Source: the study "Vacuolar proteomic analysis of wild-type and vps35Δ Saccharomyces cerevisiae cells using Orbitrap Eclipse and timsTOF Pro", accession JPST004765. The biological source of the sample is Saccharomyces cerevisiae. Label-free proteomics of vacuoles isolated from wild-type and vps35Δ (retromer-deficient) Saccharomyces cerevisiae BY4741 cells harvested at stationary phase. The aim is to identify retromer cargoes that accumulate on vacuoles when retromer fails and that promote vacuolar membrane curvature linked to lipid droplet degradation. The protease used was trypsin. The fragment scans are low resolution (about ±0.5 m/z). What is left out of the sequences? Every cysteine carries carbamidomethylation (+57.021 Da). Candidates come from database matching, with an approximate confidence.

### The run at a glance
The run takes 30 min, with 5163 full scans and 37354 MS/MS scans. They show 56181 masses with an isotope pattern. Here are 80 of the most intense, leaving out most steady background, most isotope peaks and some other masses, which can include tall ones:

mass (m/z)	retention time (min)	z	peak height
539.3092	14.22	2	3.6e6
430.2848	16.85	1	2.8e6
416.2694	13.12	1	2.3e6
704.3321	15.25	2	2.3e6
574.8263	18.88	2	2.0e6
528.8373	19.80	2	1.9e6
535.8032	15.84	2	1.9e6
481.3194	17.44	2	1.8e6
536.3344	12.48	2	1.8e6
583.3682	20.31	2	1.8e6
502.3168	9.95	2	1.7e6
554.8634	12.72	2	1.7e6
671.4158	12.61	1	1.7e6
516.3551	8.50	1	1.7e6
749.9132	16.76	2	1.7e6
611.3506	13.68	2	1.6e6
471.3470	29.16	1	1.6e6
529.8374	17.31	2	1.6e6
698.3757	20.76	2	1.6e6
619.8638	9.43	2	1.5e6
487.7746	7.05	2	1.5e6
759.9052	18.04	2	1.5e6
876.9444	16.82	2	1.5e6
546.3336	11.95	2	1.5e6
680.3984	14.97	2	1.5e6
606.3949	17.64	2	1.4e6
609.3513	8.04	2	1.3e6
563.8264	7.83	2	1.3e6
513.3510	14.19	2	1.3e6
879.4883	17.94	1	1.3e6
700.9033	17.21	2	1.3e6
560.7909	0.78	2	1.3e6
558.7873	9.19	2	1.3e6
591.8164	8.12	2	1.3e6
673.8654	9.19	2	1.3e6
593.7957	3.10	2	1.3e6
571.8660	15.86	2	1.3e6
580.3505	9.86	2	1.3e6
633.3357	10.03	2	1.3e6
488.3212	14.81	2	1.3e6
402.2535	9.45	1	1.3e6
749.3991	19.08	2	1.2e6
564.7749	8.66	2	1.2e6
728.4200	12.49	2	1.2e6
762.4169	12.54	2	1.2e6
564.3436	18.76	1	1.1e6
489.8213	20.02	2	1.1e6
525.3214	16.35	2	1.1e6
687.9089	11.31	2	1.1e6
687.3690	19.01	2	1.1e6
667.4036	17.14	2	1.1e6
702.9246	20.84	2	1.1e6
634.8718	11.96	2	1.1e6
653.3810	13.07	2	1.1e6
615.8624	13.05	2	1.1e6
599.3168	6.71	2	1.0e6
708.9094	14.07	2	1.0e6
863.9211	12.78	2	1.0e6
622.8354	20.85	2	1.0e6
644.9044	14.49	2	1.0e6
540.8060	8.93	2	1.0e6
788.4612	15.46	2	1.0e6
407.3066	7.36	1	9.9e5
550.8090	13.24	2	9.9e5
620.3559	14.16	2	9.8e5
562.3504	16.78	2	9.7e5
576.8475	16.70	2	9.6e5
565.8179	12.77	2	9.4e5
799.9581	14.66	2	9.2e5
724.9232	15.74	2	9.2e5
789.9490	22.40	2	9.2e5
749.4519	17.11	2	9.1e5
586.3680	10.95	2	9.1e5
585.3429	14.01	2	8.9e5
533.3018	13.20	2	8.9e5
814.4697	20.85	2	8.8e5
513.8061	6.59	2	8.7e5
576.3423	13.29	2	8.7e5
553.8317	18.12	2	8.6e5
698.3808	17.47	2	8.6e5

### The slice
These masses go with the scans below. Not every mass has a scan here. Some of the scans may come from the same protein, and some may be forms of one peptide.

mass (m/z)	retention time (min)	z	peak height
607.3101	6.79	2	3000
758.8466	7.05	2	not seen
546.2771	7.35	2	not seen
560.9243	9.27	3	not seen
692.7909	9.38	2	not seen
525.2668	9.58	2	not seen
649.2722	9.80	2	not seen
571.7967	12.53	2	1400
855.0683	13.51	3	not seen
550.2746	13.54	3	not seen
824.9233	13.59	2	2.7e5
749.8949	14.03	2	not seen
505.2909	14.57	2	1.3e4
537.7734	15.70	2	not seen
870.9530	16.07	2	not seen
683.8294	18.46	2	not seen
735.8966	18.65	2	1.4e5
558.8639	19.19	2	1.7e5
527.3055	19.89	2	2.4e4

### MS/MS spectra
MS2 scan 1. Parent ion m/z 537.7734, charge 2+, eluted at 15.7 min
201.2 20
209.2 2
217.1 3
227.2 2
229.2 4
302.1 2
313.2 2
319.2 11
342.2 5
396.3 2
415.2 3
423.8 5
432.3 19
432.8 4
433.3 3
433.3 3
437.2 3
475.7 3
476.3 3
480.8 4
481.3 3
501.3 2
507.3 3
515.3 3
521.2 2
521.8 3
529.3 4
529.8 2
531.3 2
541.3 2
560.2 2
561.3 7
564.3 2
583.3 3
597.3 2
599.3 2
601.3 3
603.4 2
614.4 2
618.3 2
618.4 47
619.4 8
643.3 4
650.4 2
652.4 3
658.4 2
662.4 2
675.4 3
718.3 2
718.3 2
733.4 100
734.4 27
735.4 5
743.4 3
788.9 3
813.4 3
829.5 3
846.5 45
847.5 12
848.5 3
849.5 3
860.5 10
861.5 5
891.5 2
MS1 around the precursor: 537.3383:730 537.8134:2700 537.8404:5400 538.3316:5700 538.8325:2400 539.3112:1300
Rank 1: DLIDGELGSR, probability 0.99
From: DUB-associated factor 1 (DUF1, Q99247)
Labelled peaks:
- a(2), 201.2
- b(2), 229.2
- y(3)-NH3, 302.1
- y(3), 319.2
- b(3), 342.2
- y(4), 432.3
- y(5), 561.3
- y(6)-NH3, 601.3
- y(6), 618.4
- y(6) iso1, 619.4
- b(6), 643.3
- y(7), 733.4
- y(7) iso1, 734.4
- b(8), 813.4
- y(8)-NH3, 829.5
- y(8), 846.5
- y(8) iso1, 847.5

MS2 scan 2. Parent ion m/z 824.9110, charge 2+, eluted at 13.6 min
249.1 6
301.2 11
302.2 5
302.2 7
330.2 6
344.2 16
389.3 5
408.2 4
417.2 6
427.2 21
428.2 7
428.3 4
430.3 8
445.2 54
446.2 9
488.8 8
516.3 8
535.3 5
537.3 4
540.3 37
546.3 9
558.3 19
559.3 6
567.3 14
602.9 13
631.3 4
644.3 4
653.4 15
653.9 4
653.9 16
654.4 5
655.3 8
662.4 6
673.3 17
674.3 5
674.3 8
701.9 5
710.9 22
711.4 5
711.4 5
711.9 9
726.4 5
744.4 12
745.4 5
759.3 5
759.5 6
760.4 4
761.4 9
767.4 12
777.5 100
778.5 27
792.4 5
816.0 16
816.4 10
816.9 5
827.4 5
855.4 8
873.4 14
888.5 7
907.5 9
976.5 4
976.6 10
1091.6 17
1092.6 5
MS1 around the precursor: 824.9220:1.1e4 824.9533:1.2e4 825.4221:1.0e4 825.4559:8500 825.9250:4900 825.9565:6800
Rank 1: DIDTIDAQPLHEGPK, probability 0.99
From: Vacuolar basic amino acid transporter 4 (VBA4, Q04602)
Labelled peaks:
- y(3), 301.2
- b(3), 344.2
- y(7)++, 389.3
- a(4), 417.2
- b(4)-H2O, 427.2
- y(4), 430.3
- b(4), 445.2
- b(4) iso1, 446.2
- y(9)++, 488.8
- b(5)-H2O, 540.3
- y(10)++, 546.3
- b(5), 558.3
- b(5) iso1, 559.3
- y(5), 567.3
- y(11)++, 602.9
- y(12)++, 653.4
- b(6)-H2O, 655.3
- y(6)-H2O, 662.4
- b(6), 673.3
- b(6) iso1, 674.3
- y(13)++, 710.9
- b(7)-H2O, 726.4
- b(7), 744.4
- b(7) iso1, 745.4
- y(7)-H2O, 759.5
- y(14)++, 767.4
- y(7), 777.5
- y(7) iso1, 778.5
- p-H2O++, 816.0
- b(8)-NH3, 855.4
- y(8)-NH3, 888.5
- y(9), 976.6
- y(10), 1091.6
- y(10) iso1, 1092.6

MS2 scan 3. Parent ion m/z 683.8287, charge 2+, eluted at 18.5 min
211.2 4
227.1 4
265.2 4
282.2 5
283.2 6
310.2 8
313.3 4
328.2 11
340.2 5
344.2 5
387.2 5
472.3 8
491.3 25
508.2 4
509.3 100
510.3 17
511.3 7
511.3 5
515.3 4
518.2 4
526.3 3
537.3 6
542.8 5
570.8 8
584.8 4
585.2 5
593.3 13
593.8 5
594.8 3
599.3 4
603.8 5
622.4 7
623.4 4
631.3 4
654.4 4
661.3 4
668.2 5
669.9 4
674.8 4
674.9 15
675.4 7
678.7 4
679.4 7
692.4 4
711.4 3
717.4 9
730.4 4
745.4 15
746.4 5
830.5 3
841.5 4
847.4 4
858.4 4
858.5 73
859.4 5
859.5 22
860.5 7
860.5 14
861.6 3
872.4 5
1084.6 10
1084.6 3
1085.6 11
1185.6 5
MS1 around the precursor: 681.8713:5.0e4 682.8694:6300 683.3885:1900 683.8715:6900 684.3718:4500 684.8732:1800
Rank 1: KVDESWLPETY, probability 0.99
From: Increased recombination centers protein 22 (IRC22, P40006)
Labelled peaks:
- b(2)-NH3, 211.2
- y(2)-H2O, 265.2
- y(2), 283.2
- b(4), 472.3
- y(4)-H2O, 491.3
- y(4), 509.3
- y(4) iso1, 510.3
- b(10)++, 593.3
- y(5), 622.4
- y(5) iso1, 623.4
- p-H2O++, 674.9
- a(6), 717.4
- b(6), 745.4
- b(6) iso1, 746.4
- a(7), 830.5
- b(7)-NH3, 841.5
- b(7), 858.5
- b(7) iso1, 859.4
- b(9), 1084.6
- b(10), 1185.6

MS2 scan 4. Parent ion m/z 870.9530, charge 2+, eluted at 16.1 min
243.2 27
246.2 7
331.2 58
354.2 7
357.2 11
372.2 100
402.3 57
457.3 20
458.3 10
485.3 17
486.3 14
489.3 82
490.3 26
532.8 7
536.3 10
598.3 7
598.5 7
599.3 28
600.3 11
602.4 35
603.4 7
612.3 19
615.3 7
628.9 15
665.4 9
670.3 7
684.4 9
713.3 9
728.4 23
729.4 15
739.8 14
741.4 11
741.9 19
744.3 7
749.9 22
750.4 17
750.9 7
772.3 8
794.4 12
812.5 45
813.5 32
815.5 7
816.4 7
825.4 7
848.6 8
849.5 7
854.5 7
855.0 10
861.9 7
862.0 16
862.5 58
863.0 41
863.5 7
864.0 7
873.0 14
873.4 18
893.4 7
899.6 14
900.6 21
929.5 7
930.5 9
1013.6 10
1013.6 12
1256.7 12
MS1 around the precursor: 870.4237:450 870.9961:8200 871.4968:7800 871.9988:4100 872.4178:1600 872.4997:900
Rank 1: IEEINENSPLLSAPSK, probability 0.99
From: Vacuolar basic amino acid transporter 4 (VBA4, Q04602)
Labelled peaks:
- b(2), 243.2
- y(3), 331.2
- b(3)-H2O, 354.2
- b(3), 372.2
- y(4), 402.3
- a(4), 457.3
- b(4), 485.3
- y(5), 489.3
- y(5) iso1, 490.3
- b(5), 599.3
- b(5) iso1, 600.3
- y(6), 602.4
- y(6) iso1, 603.4
- y(12)++, 628.9
- b(6), 728.4
- y(14)++, 749.9
- y(8), 812.5
- b(7)-NH3, 825.4
- p-H2O++, 862.0
- y(9), 899.6
- b(8), 929.5
- y(10), 1013.6
- y(12), 1256.7

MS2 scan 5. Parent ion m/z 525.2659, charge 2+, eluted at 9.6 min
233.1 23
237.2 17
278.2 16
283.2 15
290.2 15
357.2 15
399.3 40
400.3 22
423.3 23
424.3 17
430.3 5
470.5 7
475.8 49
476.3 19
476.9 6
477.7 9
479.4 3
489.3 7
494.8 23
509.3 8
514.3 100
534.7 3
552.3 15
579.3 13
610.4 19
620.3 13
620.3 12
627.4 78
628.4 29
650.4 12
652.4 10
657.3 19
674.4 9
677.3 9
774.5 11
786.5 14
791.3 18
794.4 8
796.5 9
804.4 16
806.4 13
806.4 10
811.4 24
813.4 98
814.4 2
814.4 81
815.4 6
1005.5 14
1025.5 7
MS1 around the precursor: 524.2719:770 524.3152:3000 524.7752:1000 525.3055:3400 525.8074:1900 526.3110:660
Rank 1: VHWLDHSR, probability 0.99
From: Glutathione S-transferase 1 (GTT1, P40582)
Labelled peaks:
- b(2), 237.2
- y(3), 399.3
- b(3), 423.3
- y(7)++, 475.8
- y(4), 514.3
- y(5)-NH3, 610.4
- y(5), 627.4
- y(5) iso1, 628.4
- y(6), 813.4
- y(6) iso1, 814.4

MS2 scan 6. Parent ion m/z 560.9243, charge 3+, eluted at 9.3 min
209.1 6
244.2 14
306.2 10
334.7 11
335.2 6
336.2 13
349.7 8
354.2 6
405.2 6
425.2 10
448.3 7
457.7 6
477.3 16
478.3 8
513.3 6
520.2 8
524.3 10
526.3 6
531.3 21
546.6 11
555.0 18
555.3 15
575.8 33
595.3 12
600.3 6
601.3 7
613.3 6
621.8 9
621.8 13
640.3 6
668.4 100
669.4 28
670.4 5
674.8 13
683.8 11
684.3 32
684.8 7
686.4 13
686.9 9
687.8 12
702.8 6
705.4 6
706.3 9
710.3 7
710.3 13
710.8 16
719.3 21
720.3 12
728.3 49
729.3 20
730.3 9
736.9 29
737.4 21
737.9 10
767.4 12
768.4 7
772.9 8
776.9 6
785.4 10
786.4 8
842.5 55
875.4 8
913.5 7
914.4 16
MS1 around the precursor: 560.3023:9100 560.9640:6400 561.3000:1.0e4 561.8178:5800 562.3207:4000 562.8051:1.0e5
Rank 1: HATESSDWVHESAPK, probability 0.99
From: Vacuolar basic amino acid transporter 4 (VBA4, Q04602)
Labelled peaks:
- b(2), 209.1
- y(2), 244.2
- y(6)++, 334.7
- b(8)++, 457.7
- y(8)++, 477.3
- y(5)-H2O, 513.3
- b(5), 526.3
- y(5), 531.3
- p-H2O+++, 555.0
- b(10)++, 575.8
- b(6)-H2O, 595.3
- b(6), 613.3
- y(11)++, 621.8
- b(11)++, 640.3
- y(6), 668.4
- y(6) iso1, 669.4
- b(12)-H2O++, 674.8
- b(12)++, 683.8
- y(12)++, 686.4
- b(7)-H2O or b(13)-H2O++, 710.3
- b(13)++, 719.3
- b(7), 728.3
- b(7) iso1, 729.3
- y(13)++, 736.9
- y(7), 767.4
- y(7) iso1, 768.4
- b(8), 914.4

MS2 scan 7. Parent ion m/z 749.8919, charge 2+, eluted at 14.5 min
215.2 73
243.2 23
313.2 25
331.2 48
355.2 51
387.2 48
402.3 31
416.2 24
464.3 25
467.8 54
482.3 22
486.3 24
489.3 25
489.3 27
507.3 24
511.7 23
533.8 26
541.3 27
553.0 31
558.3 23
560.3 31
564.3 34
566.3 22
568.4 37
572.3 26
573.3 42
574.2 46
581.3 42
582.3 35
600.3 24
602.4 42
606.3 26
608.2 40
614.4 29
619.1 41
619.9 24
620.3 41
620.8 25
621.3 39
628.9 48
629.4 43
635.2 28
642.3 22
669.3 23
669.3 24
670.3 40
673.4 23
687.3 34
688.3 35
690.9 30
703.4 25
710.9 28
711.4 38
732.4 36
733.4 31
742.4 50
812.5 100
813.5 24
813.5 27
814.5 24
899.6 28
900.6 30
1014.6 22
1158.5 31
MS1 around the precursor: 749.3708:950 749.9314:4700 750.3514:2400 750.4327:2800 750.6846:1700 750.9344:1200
Compared with scan 4, this peptide measures about 242.12 Da lighter. Shared peaks include scan 4's y(3), y(4), y(5), y(6), y(8), y(9) and y(12)++. Moved by the same mass: that scan's b(4) to 243.2 (b(2) here), b(6) to 486.3 (b(4) here), b(8) to 687.3 (b(6) here).
Rank 1: EINENSPLLSAPSK, probability 0.99
From: Vacuolar basic amino acid transporter 4 (VBA4, Q04602)
Labelled peaks:
- a(2), 215.2
- b(2), 243.2
- y(3)-H2O, 313.2
- y(3), 331.2
- y(4), 402.3
- b(4), 486.3
- y(5), 489.3
- y(10)++, 507.3
- a(5), 572.3
- b(5), 600.3
- y(6), 602.4
- y(12)++, 628.9
- b(6)-H2O, 669.3
- b(6)-NH3, 670.3
- b(6), 687.3
- y(8), 812.5
- y(8) iso1, 813.5
- y(9), 899.6

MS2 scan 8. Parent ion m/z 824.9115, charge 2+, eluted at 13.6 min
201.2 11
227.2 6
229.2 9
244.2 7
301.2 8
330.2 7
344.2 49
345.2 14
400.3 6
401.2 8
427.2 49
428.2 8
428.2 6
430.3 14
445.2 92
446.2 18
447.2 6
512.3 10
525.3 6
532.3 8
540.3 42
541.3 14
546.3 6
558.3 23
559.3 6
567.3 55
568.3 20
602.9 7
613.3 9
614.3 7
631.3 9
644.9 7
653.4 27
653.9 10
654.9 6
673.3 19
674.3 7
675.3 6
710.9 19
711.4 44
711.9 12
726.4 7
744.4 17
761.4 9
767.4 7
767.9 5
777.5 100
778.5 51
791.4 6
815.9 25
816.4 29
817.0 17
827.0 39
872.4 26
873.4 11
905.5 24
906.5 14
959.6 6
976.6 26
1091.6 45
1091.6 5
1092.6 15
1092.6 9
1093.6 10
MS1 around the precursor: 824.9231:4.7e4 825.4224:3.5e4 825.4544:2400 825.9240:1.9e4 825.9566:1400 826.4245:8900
Same precursor as scan 2 and at about the same time. Recurring here: that scan's y(7), y(9), y(10), y(10)++, y(11)++, y(12)++, y(13)++ and y(14)++.
Rank 1: DIDTIDAQPLHEGPK, probability 0.99
From: Vacuolar basic amino acid transporter 4 (VBA4, Q04602)
Labelled peaks:
- a(2), 201.2
- y(2)-NH3, 227.2
- b(2), 229.2
- y(2), 244.2
- y(3), 301.2
- b(3), 344.2
- b(4)-H2O, 427.2
- y(4), 430.3
- b(4), 445.2
- b(4) iso1, 446.2
- b(5)-H2O, 540.3
- b(5)-H2O iso1, 541.3
- y(10)++, 546.3
- b(5), 558.3
- b(5) iso1, 559.3
- y(5), 567.3
- y(5) iso1, 568.3
- y(11)++, 602.9
- y(12)++, 653.4
- b(6), 673.3
- b(6) iso1, 674.3
- y(13)++, 710.9
- b(7)-H2O, 726.4
- b(7), 744.4
- y(14)++, 767.4
- y(7), 777.5
- y(7) iso1, 778.5
- p-H2O++, 815.9
- b(8), 872.4
- b(8) iso1, 873.4
- y(8), 905.5
- y(8) iso1, 906.5
- y(9)-NH3, 959.6
- y(9), 976.6
- y(10), 1091.6

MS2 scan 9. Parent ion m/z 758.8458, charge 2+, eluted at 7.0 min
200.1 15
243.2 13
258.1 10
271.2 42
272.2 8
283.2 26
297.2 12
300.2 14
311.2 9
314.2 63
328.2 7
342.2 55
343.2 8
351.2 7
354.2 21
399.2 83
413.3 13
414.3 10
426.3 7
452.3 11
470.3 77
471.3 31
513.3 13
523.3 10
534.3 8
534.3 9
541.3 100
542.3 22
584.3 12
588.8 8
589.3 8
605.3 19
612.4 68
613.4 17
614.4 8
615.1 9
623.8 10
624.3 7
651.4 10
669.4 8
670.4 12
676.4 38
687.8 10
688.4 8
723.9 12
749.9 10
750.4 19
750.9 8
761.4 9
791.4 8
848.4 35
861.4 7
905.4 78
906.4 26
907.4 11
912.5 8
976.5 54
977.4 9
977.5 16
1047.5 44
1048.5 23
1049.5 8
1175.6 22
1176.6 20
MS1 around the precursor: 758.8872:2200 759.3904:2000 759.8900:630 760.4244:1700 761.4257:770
Rank 1: AAGAAGAAAGGDAAEEEK, probability 0.99
From: Large ribosomal subunit protein P2B (RPP2B, P02400)
Labelled peaks:
- b(3), 200.1
- a(4), 243.2
- y(2)-H2O, 258.1
- b(4), 271.2
- a(5), 314.2
- b(5), 342.2
- b(6), 399.2
- b(7)-H2O, 452.3
- b(7), 470.3
- b(7) iso1, 471.3
- a(8), 513.3
- b(8)-H2O, 523.3
- y(4), 534.3
- b(8), 541.3
- b(8) iso1, 542.3
- a(9), 584.3
- y(5), 605.3
- b(9), 612.4
- b(9) iso1, 613.4
- y(14)++, 623.8
- b(10)-H2O, 651.4
- b(10), 669.4
- y(6), 676.4
- y(16)++, 687.8
- p-H2O++, 749.9
- y(7), 791.4
- y(8), 848.4
- y(9), 905.4
- y(9) iso1, 906.4
- b(13), 912.5
- y(10), 976.5
- y(10) iso1, 977.4
- y(11), 1047.5
- y(11) iso1, 1048.5
- y(13), 1175.6
- y(13) iso1, 1176.6

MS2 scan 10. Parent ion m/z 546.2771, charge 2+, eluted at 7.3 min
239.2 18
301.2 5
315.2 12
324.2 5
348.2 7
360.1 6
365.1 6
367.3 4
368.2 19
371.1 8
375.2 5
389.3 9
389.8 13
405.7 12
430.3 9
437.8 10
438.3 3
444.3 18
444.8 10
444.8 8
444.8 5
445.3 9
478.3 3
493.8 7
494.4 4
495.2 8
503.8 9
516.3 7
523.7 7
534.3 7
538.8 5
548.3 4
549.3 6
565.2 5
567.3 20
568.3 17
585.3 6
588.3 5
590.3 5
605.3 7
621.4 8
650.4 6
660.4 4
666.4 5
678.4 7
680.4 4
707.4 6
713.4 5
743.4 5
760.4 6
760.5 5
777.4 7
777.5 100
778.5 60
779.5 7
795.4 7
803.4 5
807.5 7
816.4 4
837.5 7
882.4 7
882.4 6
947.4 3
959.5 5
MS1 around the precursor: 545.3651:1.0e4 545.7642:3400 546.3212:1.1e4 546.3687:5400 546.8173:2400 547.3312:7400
Compared with scan 2, the neutral mass is about 557.27 Da lighter. Recurring here: scan 2's y(3), y(4), y(5), y(7) and y(7)++.
Rank 1: DAQPLHEGPK, probability 0.80
From: Vacuolar basic amino acid transporter 4 (VBA4, Q04602), if the peptide is right
Labelled peaks:
- y(3), 301.2
- b(3), 315.2
- y(7)++, 389.3
- y(4), 430.3
- y(8)-H2O++, 444.3
- y(5)-H2O, 549.3
- y(5), 567.3
- y(6), 680.4
- y(7)-NH3, 760.5
- y(7), 777.5
- y(7) iso1, 778.5
- y(9)-NH3, 959.5

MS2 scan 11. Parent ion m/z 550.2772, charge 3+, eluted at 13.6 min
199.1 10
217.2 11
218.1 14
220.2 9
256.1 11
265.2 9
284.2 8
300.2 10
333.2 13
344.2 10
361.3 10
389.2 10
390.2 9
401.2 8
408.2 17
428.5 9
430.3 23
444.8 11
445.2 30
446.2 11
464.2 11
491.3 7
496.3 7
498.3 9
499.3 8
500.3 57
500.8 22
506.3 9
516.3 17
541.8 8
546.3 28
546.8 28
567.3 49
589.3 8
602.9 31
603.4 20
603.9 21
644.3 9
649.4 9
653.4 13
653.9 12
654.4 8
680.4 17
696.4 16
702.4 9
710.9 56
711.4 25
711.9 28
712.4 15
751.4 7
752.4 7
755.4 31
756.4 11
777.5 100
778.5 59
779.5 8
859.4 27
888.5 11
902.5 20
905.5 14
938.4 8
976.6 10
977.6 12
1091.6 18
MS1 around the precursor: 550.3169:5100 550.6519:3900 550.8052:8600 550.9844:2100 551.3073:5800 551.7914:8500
The same neutral mass as scan 8, in a different charge state and at about the same time. Shared peaks include that scan's y(7), y(8), y(9), y(10), y(10)++, y(11)++, y(12)++ and y(13)++.
Rank 1: DIDTIDAQPLHEGPK, probability 0.99
From: Vacuolar basic amino acid transporter 4 (VBA4, Q04602)
Labelled peaks:
- y(3)-NH3 or y(5)++, 284.2
- b(3), 344.2
- y(7)++, 389.2
- y(4), 430.3
- b(4), 445.2
- b(4) iso1, 446.2
- b(10)++, 541.8
- y(10)++, 546.3
- y(5), 567.3
- y(11)++, 602.9
- y(12)++, 653.4
- y(6), 680.4
- y(13)++, 710.9
- y(7), 777.5
- y(7) iso1, 778.5
- y(8)-NH3, 888.5
- y(8), 905.5
- y(9), 976.6
- y(10), 1091.6

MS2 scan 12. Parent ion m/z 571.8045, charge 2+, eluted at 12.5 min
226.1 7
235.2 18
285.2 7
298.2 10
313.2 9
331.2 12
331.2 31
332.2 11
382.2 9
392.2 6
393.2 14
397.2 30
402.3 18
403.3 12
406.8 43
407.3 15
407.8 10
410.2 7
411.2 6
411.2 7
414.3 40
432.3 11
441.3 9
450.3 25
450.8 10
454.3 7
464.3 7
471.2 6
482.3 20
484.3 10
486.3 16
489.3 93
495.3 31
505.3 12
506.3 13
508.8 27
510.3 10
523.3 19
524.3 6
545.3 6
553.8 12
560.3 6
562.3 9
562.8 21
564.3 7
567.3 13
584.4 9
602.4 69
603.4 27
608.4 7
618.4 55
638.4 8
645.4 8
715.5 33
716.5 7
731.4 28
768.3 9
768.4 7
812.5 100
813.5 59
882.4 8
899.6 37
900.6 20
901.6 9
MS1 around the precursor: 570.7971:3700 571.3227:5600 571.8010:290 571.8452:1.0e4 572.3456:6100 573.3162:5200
Relative to scan 7, the neutral mass is about 356.17 Da lighter. Shared peaks include that scan's y(3), y(4), y(5), y(6), y(8) and y(9). Shifted by that mass, divided by the ion's charge: scan 7's y(12)++ to 450.3 (y(9)++ here).
Rank 1: ENSPLLSAPSK, probability 0.99
From: Vacuolar basic amino acid transporter 4 (VBA4, Q04602)
Labelled peaks:
- b(2)-H2O, 226.1
- b(3)-H2O, 313.2
- y(3), 331.2
- y(4), 402.3
- y(8)++, 406.8
- b(4)-H2O, 410.2
- y(9)++, 450.3
- y(5)-H2O, 471.2
- y(5), 489.3
- b(5)-H2O, 523.3
- p-H2O++, 562.8
- y(6)-H2O, 584.4
- y(6), 602.4
- y(6) iso1, 603.4
- y(7), 715.5
- y(7) iso1, 716.5
- y(8), 812.5
- y(8) iso1, 813.5
- y(9)-NH3, 882.4
- y(9), 899.6
- y(9) iso1, 900.6

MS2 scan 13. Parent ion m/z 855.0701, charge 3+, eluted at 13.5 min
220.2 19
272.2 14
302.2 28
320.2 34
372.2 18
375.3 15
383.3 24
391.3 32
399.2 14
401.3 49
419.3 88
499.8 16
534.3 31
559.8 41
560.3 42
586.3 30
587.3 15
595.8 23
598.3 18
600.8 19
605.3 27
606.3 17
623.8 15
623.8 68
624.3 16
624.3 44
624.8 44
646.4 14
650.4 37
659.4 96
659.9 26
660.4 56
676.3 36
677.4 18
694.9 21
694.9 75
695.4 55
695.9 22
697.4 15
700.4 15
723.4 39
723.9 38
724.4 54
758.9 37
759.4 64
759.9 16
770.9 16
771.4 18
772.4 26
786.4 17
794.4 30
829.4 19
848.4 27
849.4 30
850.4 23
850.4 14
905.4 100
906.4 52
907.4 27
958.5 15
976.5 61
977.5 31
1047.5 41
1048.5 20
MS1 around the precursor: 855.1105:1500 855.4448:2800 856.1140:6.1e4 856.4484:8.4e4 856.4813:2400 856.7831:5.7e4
Relative to scan 9, this peptide measures about 1046.51 Da heavier. The peaks in common include that scan's y(4), y(5), y(6), y(8) and y(9).
Rank 1: FATVPTGGASSAAAGAAGAAAGGDAAEEEK, probability 0.90
From: Large ribosomal subunit protein P2B (RPP2B, P02400)
Labelled peaks:
- b(3)-H2O, 302.2
- b(3), 320.2
- b(4)-H2O, 401.3
- b(4), 419.3
- y(4), 534.3
- y(12)++ or b(13)++, 559.8
- y(5), 605.3
- b(15)++, 623.8
- a(7), 646.4
- b(16)-H2O++ or y(15)-H2O++, 650.4
- y(15)++ or b(16)++, 659.4
- y(6), 676.3
- y(6) iso1, 677.4
- b(17)++, 694.9
- y(17)++ or b(18)++, 723.4
- y(18)++ or b(19)++, 758.9
- y(19)++ or b(20)++, 794.4
- y(8), 848.4
- y(9), 905.4
- y(9) iso1, 906.4
- b(11)-H2O or y(10)-H2O, 958.5
- y(10) or b(11), 976.5
- y(11) or b(12), 1047.5

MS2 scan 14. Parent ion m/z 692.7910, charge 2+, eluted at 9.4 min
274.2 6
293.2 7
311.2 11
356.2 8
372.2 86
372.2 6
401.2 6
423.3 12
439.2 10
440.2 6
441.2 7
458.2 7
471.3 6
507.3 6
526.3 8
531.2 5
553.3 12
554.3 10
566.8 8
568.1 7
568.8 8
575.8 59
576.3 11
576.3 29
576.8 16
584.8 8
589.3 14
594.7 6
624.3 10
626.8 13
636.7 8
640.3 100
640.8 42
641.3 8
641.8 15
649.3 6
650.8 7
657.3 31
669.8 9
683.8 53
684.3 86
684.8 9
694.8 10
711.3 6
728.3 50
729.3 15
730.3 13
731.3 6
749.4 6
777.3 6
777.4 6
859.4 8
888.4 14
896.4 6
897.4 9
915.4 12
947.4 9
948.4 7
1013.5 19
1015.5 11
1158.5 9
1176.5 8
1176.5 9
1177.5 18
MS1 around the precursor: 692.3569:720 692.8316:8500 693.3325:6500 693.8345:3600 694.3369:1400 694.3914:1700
Against scan 6, this peptide measures about 296.18 Da lighter. Recurring here: scan 6's b(5), b(7) and b(10)++. Moved by the same mass: that scan's y(6) to 372.2 (y(3) here), y(7) to 471.3 (y(4) here).
Rank 1: HATESSDWVHES, probability 0.99
From: Vacuolar basic amino acid transporter 4 (VBA4, Q04602)
Labelled peaks:
- b(3)-NH3, 293.2
- y(3), 372.2
- b(4), 439.2
- y(4), 471.3
- b(9)++, 507.3
- b(5), 526.3
- b(10)++, 575.8
- y(11)++, 624.3
- b(11)++ or y(5)-NH3, 640.3
- y(5), 657.3
- p-H2O++, 683.8
- b(7)-NH3, 711.3
- b(7), 728.3
- b(7) iso1, 729.3
- y(7), 859.4
- b(8)-H2O, 896.4
- b(9), 1013.5
- y(10)-H2O, 1158.5
- y(10), 1176.5

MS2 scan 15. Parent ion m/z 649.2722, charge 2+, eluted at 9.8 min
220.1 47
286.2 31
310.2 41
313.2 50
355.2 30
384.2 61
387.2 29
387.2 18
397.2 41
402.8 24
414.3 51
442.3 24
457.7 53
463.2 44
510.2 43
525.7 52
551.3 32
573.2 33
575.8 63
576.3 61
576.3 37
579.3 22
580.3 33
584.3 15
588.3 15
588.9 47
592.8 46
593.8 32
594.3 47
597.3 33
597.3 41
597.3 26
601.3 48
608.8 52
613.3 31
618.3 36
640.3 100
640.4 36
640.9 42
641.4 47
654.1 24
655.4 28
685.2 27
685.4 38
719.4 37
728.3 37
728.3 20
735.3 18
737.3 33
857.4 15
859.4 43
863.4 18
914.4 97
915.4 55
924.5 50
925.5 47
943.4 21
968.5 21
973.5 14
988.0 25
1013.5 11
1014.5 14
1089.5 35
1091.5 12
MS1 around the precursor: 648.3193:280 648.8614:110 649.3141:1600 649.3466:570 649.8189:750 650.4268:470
Relative to scan 14, the neutral mass is about 87.04 Da lighter. Shared peaks include that scan's b(7) and b(9). Shifted by that mass: scan 14's y(4) to 384.2 (y(3) here), y(10) to 1089.5 (y(9) here).
Rank 1: HATESSDWVHE, probability 0.99
From: Vacuolar basic amino acid transporter 4 (VBA4, Q04602)
Labelled peaks:
- b(3), 310.2
- y(3), 384.2
- b(6), 613.3
- p-H2O++, 640.3
- y(5), 685.4
- b(7), 728.3
- y(7), 859.4
- b(8), 914.4
- b(8) iso1, 915.4
- b(9), 1013.5
- y(9), 1089.5

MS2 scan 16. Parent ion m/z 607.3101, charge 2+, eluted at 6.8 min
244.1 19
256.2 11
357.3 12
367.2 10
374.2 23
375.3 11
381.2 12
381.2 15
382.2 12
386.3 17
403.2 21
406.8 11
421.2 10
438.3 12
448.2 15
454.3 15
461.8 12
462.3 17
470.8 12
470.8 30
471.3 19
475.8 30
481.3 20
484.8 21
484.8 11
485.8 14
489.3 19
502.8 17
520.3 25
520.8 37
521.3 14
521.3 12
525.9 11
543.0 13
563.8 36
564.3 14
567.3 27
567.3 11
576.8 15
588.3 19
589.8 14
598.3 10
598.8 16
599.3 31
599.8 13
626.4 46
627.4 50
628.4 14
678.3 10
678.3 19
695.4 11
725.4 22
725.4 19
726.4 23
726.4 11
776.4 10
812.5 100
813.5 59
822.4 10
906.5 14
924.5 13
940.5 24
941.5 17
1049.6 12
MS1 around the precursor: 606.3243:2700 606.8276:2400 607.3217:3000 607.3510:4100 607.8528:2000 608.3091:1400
Rank 1: SSVQSVHNEVK, probability 0.99
From: Transcription initiation factor TFIID subunit 2 (TAF2, P23255)
Labelled peaks:
- b(3)-H2O, 256.2
- y(3)-H2O, 357.3
- a(4), 374.2
- y(3), 375.3
- y(7)++, 406.8
- y(8)++, 470.8
- b(5)-H2O or y(4)-H2O, 471.3
- y(4) or b(5), 489.3
- y(9)++, 520.3
- y(10)++, 563.8
- b(6), 588.3
- p-H2O++, 598.3
- y(5), 626.4
- y(6) or b(7), 725.4
- y(7), 812.5
- y(7) iso1, 813.5
- b(8)-NH3, 822.4
- y(8), 940.5
- y(8) iso1, 941.5
- b(10)-H2O, 1049.6

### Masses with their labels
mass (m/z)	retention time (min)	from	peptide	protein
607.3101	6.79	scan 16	SSVQSVHNEVK	TAF2
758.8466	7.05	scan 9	AAGAAGAAAGGDAAEEEK	RPP2B
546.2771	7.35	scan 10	DAQPLHEGPK (uncertain)	VBA4, if the peptide is right
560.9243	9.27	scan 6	HATESSDWVHESAPK	VBA4
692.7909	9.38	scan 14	HATESSDWVHES	VBA4
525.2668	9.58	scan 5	VHWLDHSR	GTT1
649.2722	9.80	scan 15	HATESSDWVHE	VBA4
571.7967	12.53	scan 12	ENSPLLSAPSK	VBA4
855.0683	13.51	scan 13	FATVPTGGASSAAAGAAGAAAGGDAAEEEK	RPP2B
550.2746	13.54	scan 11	DIDTIDAQPLHEGPK	VBA4
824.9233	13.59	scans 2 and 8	DIDTIDAQPLHEGPK	VBA4
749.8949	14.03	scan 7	EINENSPLLSAPSK	VBA4
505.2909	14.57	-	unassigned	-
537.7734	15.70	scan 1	DLIDGELGSR	DUF1
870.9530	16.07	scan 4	IEEINENSPLLSAPSK	VBA4
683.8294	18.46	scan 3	KVDESWLPETY	IRC22
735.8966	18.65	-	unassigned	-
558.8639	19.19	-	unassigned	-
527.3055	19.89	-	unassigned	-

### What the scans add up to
- Scans 2, 4, 6, 7, 8, 11, 12, 14 and 15: 7 peptides of Vacuolar basic amino acid transporter 4 (VBA4, Q04602). These scans cover residues 55-70, 81-95 and 705-719 of its 768 residues. Scan 10 may belong here too.
- Scans 9 and 13: 2 peptides of Large ribosomal subunit protein P2B (RPP2B, P02400). These scans cover residues 63-92 of its 110 residues.